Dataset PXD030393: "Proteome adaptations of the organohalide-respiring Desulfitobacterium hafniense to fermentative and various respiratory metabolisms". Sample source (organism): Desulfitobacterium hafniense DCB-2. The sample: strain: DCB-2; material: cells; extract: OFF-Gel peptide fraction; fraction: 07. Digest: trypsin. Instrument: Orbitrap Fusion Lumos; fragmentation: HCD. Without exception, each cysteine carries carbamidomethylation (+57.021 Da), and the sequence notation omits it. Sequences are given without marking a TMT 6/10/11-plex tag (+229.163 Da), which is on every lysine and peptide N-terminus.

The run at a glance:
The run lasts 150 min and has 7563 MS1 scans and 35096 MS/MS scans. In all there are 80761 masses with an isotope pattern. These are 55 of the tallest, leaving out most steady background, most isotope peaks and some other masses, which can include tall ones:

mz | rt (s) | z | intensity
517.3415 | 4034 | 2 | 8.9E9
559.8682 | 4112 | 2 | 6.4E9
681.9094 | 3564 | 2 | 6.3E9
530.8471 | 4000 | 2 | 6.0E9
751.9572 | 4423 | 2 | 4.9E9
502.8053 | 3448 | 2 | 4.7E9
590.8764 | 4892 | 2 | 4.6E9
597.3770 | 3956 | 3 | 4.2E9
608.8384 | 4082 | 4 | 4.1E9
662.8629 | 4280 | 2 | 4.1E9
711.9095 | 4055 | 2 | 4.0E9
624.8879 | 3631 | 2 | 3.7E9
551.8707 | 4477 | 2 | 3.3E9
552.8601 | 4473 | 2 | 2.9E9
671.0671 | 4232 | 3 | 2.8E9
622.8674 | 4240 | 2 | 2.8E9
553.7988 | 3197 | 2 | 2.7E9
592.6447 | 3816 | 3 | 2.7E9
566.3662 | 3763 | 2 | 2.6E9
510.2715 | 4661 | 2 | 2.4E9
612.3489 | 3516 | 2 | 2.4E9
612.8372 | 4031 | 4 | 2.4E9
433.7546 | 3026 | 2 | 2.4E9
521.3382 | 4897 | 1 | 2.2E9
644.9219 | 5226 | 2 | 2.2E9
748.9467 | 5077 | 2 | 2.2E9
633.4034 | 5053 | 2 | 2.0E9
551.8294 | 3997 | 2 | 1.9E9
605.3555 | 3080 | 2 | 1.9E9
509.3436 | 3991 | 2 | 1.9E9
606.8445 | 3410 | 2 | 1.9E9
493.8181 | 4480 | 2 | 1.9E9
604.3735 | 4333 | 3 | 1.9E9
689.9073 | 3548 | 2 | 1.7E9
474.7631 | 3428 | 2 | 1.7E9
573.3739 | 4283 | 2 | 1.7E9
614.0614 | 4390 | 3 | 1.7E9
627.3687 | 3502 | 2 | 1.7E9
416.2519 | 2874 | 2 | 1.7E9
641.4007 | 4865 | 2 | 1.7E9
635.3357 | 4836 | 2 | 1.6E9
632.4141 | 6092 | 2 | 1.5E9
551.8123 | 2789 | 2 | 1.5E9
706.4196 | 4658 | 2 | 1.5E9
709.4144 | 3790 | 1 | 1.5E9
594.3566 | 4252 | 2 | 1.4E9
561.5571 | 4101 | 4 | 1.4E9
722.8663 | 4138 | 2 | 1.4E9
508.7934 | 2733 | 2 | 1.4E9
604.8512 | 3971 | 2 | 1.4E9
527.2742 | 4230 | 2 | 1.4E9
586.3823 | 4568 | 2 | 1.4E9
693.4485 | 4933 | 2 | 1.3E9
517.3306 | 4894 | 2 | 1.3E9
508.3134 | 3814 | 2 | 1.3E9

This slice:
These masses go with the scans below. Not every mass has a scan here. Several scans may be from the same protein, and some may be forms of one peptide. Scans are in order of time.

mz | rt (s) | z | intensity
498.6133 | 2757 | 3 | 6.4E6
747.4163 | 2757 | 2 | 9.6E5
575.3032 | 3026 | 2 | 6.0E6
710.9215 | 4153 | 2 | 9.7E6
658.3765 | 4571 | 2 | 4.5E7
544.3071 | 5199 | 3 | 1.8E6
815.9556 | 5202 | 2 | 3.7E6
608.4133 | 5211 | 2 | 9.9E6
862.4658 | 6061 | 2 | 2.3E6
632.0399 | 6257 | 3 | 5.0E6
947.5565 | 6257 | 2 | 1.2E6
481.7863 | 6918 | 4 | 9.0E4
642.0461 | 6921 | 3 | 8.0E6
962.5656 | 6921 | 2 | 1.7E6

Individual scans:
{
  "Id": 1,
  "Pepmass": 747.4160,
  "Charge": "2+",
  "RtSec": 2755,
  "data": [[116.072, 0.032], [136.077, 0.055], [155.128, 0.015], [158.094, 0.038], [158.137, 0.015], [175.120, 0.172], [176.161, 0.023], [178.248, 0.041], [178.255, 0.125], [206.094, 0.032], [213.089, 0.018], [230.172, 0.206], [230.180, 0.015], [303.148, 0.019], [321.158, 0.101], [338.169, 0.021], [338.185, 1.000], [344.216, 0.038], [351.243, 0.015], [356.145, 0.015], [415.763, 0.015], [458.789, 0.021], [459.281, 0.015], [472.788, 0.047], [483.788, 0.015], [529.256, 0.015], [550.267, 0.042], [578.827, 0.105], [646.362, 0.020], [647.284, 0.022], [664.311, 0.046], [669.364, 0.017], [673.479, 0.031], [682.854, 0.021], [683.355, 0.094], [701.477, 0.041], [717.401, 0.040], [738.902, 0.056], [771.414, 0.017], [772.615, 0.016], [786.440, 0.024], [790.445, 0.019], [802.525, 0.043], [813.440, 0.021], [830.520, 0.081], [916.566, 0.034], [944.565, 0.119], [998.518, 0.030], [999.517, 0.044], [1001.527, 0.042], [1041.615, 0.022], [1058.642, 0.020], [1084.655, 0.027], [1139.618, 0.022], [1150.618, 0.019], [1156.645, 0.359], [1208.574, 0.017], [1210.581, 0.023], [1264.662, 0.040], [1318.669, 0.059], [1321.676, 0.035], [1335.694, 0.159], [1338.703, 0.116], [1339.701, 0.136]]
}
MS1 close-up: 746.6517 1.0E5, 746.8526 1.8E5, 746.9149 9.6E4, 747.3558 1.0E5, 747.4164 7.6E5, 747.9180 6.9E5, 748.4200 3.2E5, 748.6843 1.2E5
Putative IDs: {"NKENPDYR": "99%"}
Peaks accounted for:
imm. Y	136.077
y1-NH3	158.094
y1	175.120
internal PD	213.089
whole tag	230.172
y2-NH3	321.158
y2	338.185
b1	344.216
b4++	472.788
y4	550.267
b6++	578.827
y5-NH3	647.284
y5	664.311
a2	673.479
b2	701.477
precursor-NH3++	738.902
a3	802.525
b3	830.520
a4	916.566
b4	944.565
b5	1041.615
b6-NH3	1139.618
y7	1150.618
b6	1156.645

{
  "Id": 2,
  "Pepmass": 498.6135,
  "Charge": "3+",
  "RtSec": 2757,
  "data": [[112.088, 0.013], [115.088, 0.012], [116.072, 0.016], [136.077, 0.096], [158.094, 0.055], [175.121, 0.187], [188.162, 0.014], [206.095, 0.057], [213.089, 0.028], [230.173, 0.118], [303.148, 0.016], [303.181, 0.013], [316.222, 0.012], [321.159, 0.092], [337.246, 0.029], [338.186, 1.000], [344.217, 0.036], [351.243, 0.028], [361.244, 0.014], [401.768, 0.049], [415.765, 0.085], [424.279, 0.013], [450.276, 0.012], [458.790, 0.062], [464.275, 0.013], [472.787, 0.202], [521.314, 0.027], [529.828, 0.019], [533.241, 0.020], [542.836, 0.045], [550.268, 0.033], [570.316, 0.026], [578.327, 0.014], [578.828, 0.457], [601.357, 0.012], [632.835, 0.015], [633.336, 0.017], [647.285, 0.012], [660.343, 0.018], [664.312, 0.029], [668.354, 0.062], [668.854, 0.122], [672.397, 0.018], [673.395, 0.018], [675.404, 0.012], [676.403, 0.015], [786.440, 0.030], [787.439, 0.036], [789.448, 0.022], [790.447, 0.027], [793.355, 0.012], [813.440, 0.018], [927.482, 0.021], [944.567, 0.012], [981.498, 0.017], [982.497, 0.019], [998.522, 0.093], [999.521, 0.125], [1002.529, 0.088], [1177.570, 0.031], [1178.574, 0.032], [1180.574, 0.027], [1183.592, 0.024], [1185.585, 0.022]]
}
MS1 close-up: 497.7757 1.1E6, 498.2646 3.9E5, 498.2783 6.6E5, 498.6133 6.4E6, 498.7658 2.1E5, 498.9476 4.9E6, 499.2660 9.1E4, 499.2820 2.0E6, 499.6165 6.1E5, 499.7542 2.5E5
Same neutral mass as scan 1, in a different charge state and at about the same time. The peaks in common include that scan's b1, b4, b4++, b6++, y1, y2, y4 and y5.
Putative IDs: {"NKENPDYR": "99%"}
Peaks accounted for:
imm. R-NH3	112.088
imm. Y	136.077
y1-NH3	158.094
y1	175.121
internal PD	213.089
whole tag	230.173
a1	316.222
y2-NH3	321.159
y2	338.186
b1	344.217
b2++	351.243
b3++	415.765
b4-NH3++	464.275
b4++	472.787
b5++	521.314
y4-NH3	533.241
y4	550.268
b6-NH3++	570.316
b6++	578.828
internal KEN	601.357
y5-NH3	647.285
y5	664.312
y6	793.355
b4	944.567

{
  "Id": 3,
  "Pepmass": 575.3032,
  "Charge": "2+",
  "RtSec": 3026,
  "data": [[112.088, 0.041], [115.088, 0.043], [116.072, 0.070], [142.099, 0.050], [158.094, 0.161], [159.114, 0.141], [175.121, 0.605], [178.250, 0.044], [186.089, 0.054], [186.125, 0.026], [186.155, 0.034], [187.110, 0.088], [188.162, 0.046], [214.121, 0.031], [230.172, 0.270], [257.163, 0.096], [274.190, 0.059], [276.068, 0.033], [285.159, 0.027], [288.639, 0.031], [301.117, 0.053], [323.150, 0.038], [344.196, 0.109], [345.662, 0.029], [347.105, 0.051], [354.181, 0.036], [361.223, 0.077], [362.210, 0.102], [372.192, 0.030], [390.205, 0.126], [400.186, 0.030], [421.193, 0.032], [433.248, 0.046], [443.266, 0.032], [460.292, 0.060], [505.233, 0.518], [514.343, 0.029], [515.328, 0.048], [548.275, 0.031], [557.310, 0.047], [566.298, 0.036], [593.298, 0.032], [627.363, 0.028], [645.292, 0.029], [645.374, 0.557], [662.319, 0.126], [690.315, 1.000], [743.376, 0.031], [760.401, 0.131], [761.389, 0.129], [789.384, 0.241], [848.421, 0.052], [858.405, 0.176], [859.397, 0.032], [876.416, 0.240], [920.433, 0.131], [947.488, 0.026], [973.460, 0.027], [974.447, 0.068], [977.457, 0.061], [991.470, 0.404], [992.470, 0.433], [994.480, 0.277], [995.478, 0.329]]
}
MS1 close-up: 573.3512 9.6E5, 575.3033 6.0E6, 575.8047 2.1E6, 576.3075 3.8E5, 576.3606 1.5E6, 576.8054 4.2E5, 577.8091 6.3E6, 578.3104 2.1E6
Putative IDs: {"CDANVSVR": "99%"}
Peaks accounted for:
imm. R-NH3	112.088
y1-NH3	158.094
internal VS-CO	159.114
y1	175.121
internal AN	186.089
internal NV-CO	186.125
internal VS	187.110
internal NV	214.121
whole tag	230.172
y2-NH3	257.163
y2	274.190
internal ANV	285.159
internal DAN	301.117
y3-NH3	344.196
y3	361.223
a1	362.210
y7-NH3++	372.192
b1	390.205
internal DANV	400.186
y4-NH3	443.266
y4	460.292
b2	505.233
a3	548.275
y5-NH3	557.310
precursor-H2O++	566.298
y6-H2O	627.363
y6	645.374
a4	662.319
b4	690.315
y7-NH3	743.376
y7	760.401
a5	761.389
b5	789.384
a6	848.421
b6-H2O	858.405
b6-NH3	859.397
b6	876.416

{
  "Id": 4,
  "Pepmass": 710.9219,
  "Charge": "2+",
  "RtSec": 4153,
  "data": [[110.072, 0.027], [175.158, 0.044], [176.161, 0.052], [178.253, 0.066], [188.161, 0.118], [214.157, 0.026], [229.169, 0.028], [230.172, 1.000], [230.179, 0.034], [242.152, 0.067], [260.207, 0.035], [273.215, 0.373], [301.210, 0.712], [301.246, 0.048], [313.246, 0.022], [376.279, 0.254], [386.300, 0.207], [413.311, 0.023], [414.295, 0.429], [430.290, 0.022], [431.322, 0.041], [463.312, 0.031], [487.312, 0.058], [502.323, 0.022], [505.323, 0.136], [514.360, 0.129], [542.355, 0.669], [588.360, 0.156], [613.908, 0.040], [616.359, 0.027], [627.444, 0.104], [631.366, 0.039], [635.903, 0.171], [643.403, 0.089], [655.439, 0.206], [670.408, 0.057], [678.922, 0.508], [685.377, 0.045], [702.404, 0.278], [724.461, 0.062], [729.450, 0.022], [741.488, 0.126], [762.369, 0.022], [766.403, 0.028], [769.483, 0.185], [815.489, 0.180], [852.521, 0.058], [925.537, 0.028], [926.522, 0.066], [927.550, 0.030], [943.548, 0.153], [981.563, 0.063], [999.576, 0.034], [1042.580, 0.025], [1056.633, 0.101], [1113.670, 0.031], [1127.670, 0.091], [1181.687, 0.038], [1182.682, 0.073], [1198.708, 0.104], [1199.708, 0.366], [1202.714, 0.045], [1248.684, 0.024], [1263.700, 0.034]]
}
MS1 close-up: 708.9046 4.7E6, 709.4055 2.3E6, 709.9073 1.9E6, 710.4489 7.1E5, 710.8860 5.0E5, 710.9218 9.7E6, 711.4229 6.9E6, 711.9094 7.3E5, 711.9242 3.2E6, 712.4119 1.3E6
Putative IDs: {"AIQINM(ox)EK": "99%"}
Peaks accounted for:
internal IQ-CO	214.157
whole tag	230.172
internal IQ	242.152
a1	273.215
b1	301.210
y1	376.279
a2	386.300
b2	414.295
y2-H2O	487.312
y2	505.323
a3	514.360
b3	542.355
y3-CH4SO	588.360
a4	627.444
b4	655.439
precursor-CH4SO++	678.922
precursor-NH3++	702.404
a5	741.488
y4	766.403
b5	769.483
y5-CH4SO	815.489
b6-CH4SO	852.521
y6-CH4SO	943.548
b7-CH4SO	981.563
y7-CH4SO	1056.633

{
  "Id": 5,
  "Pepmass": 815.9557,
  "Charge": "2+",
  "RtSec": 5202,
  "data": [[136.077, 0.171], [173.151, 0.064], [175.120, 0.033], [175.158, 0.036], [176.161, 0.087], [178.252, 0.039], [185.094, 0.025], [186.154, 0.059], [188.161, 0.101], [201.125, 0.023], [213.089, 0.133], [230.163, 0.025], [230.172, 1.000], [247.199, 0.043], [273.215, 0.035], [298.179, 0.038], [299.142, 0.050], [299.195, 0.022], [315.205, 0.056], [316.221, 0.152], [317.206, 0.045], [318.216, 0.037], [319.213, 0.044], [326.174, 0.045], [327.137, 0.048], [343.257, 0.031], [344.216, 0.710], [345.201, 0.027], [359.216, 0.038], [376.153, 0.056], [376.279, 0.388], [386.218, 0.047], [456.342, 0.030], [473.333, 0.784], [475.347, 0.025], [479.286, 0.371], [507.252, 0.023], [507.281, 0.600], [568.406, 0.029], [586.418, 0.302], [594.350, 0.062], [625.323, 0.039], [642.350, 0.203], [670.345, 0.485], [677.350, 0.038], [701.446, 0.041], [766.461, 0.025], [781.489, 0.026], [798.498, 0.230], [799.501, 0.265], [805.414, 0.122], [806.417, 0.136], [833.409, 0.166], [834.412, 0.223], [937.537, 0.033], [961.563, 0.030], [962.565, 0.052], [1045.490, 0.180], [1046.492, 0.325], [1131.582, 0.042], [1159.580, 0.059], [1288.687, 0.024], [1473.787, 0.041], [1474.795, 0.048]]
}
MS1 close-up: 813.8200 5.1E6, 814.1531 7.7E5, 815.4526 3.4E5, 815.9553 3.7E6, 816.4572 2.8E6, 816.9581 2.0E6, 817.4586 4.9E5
Putative IDs: {"NYYYPDLPK": "99%"}
Peaks accounted for:
imm. Y	136.077
internal PD-CO	185.094
internal PD	213.089
whole tag	230.172
internal YY-CO	299.142
a1	316.221
internal PDL	326.174
internal YY	327.137
b1	344.216
internal YPD	376.153
y1	376.279
y2	473.333
a2	479.286
b2	507.281
y3-H2O	568.406
y3	586.418
a3	642.350
b3	670.345
y4	701.446
y5	798.498
a4	805.414
b4	833.409
y6	961.563
b6	1045.490

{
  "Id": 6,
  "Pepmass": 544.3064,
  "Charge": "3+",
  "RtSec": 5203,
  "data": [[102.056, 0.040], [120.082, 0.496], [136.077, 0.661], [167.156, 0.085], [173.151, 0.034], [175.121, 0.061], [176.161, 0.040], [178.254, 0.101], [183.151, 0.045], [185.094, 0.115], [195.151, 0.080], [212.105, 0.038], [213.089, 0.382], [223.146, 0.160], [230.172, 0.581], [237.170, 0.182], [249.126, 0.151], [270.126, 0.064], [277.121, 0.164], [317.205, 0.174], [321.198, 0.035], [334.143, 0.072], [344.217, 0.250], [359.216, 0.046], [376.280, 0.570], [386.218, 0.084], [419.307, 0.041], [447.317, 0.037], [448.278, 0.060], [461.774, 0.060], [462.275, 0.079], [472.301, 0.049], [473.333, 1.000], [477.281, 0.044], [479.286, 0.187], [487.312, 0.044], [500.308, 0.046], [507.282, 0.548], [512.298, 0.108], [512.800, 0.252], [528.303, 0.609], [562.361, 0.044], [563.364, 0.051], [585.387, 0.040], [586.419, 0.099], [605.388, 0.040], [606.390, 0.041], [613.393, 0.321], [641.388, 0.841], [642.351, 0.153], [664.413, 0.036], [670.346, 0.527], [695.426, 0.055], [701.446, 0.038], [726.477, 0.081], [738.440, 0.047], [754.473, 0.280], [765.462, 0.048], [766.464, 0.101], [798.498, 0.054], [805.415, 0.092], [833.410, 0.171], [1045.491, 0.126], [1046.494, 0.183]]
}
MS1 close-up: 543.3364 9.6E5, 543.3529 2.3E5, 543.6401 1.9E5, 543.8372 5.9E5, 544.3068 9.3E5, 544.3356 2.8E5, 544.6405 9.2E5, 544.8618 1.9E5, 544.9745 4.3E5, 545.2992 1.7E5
Same neutral mass as scan 5, at another charge and at about the same time. The peaks in common include that scan's b3, b4, b6, y1, y2, y3, y4 and y5.
Putative IDs: {"NYYYPDLPK": "99%"}
Peaks accounted for:
imm. Y	136.077
internal PD-CO	185.094
internal PD	213.089
whole tag	230.172
y2++	237.170
b1	344.217
y1	376.280
y2	473.333
a2	479.286
b2	507.282
y3	586.419
a3	642.351
b3	670.346
y4	701.446
y5	798.498
a4	805.415
b4	833.410
b6	1045.491

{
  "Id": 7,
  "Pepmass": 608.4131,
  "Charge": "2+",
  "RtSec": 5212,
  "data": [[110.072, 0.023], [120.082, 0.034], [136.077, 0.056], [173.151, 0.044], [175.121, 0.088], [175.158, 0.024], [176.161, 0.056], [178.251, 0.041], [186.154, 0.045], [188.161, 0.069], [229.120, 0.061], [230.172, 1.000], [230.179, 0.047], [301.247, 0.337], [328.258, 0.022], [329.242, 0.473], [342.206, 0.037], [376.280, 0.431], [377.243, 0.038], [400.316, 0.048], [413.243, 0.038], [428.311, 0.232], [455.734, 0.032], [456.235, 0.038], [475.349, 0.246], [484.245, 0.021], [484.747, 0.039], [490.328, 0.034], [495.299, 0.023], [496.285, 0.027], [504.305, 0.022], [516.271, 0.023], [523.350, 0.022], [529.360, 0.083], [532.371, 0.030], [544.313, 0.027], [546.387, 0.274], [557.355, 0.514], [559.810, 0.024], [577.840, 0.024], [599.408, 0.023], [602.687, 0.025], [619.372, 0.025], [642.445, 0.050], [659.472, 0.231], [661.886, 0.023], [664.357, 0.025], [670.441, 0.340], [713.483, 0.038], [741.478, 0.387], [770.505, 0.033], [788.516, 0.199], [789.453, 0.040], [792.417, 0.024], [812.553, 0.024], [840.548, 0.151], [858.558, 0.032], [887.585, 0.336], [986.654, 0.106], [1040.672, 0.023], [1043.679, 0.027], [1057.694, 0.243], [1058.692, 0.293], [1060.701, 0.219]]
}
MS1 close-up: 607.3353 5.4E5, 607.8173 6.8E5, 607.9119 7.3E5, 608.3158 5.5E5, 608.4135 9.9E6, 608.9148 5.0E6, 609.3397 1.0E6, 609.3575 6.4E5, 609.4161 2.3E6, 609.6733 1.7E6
Putative IDs: {"VVELAVK": "99%"}
Peaks accounted for:
internal VE	229.120
whole tag	230.172
a1	301.247
b1	329.242
internal VEL	342.206
y1	376.280
a2	400.316
internal VELA	413.243
b2	428.311
y2	475.349
a3	529.360
y3	546.387
b3	557.355
precursor-H2O++	599.408
y4-NH3	642.445
y4	659.472
b4	670.441
a5	713.483
b5	741.478
y5-H2O	770.505
y5	788.516
a6	812.553
b6	840.548
y6	887.585

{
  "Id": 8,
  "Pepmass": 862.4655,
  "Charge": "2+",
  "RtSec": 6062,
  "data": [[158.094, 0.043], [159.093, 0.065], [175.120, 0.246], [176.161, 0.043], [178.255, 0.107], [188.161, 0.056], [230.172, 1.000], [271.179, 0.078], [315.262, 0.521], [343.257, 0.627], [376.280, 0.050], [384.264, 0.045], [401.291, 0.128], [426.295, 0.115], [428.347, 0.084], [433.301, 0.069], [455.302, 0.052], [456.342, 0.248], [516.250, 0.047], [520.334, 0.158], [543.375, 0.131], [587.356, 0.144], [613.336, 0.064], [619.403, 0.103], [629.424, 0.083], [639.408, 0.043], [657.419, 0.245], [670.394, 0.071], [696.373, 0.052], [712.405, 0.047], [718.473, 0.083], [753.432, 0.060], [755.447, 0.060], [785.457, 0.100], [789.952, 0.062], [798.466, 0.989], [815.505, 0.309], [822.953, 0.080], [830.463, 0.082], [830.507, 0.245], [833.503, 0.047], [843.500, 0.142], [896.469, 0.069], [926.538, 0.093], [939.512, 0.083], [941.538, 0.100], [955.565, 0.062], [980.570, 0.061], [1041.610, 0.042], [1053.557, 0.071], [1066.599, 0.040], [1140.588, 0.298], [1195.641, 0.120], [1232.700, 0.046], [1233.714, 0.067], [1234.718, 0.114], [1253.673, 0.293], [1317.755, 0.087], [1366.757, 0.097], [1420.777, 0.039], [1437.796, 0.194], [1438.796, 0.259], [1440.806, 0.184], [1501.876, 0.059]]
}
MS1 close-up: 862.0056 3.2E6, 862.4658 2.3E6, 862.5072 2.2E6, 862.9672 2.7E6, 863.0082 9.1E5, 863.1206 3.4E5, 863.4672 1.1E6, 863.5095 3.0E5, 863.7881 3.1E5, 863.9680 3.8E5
Putative IDs: {"LISNWM(ox)M(ox)GELLR": "99%"}
Peaks accounted for:
y1-NH3	158.094
imm. W	159.093
y1	175.120
whole tag	230.172
y2-NH3	271.179
a1	315.262
b1	343.257
y3-NH3	384.264
y3	401.291
a2	428.347
b2	456.342
b3	543.375
y5	587.356
a4	629.424
b4-H2O	639.408
b4	657.419
y6-CH4SO	670.394
a5	815.505
precursor-CH4SO++	830.463
b5	843.500
b6-CH4SO	926.538
Probable co-eluting peptide: IM(ox)PGVFDVVSGK (2+, m/z 862.01): y1 376.280, y2 433.301, y3 520.334, y4 619.403, y5 718.473, y6 833.503, y7 980.570, y10 1233.714

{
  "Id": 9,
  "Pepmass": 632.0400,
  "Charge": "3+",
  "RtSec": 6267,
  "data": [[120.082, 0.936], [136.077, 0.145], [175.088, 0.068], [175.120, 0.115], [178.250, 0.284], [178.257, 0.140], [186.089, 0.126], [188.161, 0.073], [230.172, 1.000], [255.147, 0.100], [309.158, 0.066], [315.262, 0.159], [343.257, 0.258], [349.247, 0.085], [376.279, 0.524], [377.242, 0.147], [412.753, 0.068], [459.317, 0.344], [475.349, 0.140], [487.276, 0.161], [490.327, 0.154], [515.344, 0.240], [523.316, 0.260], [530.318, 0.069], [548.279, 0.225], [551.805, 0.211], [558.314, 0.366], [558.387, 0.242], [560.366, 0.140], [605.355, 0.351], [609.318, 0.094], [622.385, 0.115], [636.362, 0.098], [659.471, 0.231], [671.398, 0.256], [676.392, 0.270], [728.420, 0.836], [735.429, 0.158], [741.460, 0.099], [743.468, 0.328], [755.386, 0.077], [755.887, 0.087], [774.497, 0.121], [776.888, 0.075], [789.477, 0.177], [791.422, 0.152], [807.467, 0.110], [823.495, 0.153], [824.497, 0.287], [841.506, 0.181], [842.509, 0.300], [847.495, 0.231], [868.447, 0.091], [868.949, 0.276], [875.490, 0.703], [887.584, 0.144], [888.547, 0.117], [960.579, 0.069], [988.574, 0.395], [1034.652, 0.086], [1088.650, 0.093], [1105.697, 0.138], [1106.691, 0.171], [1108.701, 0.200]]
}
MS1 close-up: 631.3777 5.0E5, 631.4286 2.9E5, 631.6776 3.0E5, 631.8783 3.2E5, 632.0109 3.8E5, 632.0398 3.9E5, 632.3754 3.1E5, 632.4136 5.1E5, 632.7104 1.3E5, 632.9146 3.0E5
Putative IDs: {"EQAIGFLVGQVM(ox)K": "99%"}
Peaks accounted for:
imm. F	120.082
whole tag	230.172
y1	376.279
y2-CH4SO	459.317
b2	487.276
y2	523.316
a3	530.318
b3	558.314
y3-CH4SO	558.387
y3-NH3	605.355
y3	622.385
b4	671.398
b5	728.420
y5-CH4SO	743.468
y5	807.467
a6	847.495
b6	875.490
a7	960.579
b7	988.574
Probable co-eluting peptide: FIDALVK (2+, m/z 632.41): y2 475.349, b2 490.327, y4 659.471, b4 676.392, y5 774.497, b5 789.477, y6 887.584, b6 888.547

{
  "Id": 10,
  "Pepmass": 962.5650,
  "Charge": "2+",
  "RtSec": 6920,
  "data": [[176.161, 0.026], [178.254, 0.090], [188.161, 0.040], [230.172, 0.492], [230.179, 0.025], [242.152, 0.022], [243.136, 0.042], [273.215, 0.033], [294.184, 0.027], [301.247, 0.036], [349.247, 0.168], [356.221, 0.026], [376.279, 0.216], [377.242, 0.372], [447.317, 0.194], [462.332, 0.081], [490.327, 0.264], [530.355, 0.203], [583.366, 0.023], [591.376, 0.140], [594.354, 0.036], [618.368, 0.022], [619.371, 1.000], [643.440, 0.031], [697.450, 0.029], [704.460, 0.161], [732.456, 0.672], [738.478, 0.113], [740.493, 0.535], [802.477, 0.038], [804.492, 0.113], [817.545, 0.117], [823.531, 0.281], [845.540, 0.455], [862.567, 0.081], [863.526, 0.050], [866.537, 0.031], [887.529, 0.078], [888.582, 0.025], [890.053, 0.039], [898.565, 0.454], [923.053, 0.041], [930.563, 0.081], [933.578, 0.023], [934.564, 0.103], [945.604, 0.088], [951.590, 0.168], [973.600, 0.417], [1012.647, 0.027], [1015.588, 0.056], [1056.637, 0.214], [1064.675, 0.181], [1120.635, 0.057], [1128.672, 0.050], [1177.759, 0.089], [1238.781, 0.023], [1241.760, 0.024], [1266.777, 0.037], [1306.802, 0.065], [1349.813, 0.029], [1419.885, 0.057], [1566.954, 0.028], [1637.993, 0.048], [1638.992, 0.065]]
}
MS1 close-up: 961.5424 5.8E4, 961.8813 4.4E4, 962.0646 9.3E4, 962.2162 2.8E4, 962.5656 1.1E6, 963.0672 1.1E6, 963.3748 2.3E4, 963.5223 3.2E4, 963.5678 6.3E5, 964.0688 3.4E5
Putative IDs: {"FLEIIQM(ox)PLM(ox)AK": "99%"}
Peaks accounted for:
whole tag	230.172
internal IQ	242.152
internal LE	243.136
a1	349.247
internal LEI	356.221
y1	376.279
b1	377.242
y2	447.317
a2	462.332
b2	490.327
y3-CH4SO	530.355
a3	591.376
y3	594.354
b3	619.371
y4-CH4SO	643.440
a4	704.460
b4	732.456
y5-CH4SO	740.493
y5	804.492
a5	817.545
b5	845.540
y6-CH4SO	887.529
precursor-CH4SO++	930.563
a6	945.604
b6	973.600
y7-CH4SO	1015.588
b7-CH4SO	1056.637
b7	1120.635
y8-CH4SO	1128.672
y9-CH4SO	1241.760
b9-CH4SO	1266.777

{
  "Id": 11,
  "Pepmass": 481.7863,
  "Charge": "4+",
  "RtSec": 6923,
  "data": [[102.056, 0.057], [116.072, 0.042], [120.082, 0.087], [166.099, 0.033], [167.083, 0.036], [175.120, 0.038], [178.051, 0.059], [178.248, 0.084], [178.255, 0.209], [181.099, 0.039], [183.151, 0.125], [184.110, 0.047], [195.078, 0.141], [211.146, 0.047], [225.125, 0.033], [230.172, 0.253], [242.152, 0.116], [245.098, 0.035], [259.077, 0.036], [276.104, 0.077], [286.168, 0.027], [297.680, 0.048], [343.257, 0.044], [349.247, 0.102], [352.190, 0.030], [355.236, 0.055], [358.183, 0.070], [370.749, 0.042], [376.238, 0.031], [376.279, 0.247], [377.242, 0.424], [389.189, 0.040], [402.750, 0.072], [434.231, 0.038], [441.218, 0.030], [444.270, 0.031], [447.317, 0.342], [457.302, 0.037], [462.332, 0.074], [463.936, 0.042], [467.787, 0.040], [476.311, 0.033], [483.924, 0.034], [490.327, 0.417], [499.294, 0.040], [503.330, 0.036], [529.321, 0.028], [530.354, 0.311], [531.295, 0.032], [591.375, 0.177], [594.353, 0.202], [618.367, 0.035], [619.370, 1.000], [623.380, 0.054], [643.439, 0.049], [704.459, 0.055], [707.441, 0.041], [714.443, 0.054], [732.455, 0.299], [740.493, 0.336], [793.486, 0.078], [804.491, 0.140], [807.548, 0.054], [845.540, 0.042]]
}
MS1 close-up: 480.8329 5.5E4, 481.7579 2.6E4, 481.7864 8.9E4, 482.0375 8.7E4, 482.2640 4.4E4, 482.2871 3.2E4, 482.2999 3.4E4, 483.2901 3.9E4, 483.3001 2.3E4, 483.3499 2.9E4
The same neutral mass as scan 10, in a different charge state and at about the same time. Recurring here: scan 10's b2, b3, b4, b5, y1, y2, y3 and y5.
Putative IDs: {"FLEIIQM(ox)PLM(ox)AK": "99%"}
Peaks accounted for:
imm. E	102.056
imm. F	120.082
internal PL-CO	183.151
internal PL	211.146
whole tag	230.172
internal IQ	242.152
internal M(ox)P	245.098
internal QM(ox)	276.104
y3++	297.680
a1	349.247
internal IIQ	355.236
internal M(ox)PL	358.183
y5-CH4SO++	370.749
y1	376.279
b1	377.242
internal IQM(ox)	389.189
y5++	402.750
y2	447.317
a2	462.332
b2	490.327
y3-CH4SO	530.354
a3	591.375
y3	594.353
b3	619.370
y4-CH4SO	643.439
a4	704.459
y4	707.441
b4-H2O	714.443
b4	732.455
y5-CH4SO	740.493
y5	804.491
b5	845.540

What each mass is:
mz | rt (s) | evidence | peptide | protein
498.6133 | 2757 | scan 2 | NKENPDYR | gatB
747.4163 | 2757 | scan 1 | NKENPDYR | gatB
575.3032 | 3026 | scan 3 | CDANVSVR | gatB
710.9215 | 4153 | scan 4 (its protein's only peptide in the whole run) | AIQINM(ox)EK | Peptidase C45 acyl-coenzyme A:6-aminopenicillanic acid acyl-transferase (B8FSY1) (rests on one peptide)
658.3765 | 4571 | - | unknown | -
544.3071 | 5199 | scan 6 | NYYYPDLPK | gatB
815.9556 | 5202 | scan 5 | NYYYPDLPK | gatB
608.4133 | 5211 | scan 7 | VVELAVK | gatB
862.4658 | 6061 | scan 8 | LISNWM(ox)M(ox)GELLR | gatB
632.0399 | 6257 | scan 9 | EQAIGFLVGQVM(ox)K | gatB
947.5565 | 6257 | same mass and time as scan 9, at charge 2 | EQAIGFLVGQVM(ox)K | gatB
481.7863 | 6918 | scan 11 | FLEIIQM(ox)PLM(ox)AK | Peptidoglycan-binding LysM (B8FSU3)
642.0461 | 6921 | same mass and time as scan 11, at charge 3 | FLEIIQM(ox)PLM(ox)AK | Peptidoglycan-binding LysM (B8FSU3)
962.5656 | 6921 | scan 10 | FLEIIQM(ox)PLM(ox)AK | Peptidoglycan-binding LysM (B8FSU3)

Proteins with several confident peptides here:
- Scans 1, 2, 3, 5, 6, 7, 8 and 9: 6 peptides of Aspartyl/glutamyl-tRNA(Asn/Gln) amidotransferase subunit B (gatB, B8FXM2). These scans cover residues 56-62, 81-89, 198-205, 267-274, 345-356 and 447-459 of its 481 residues.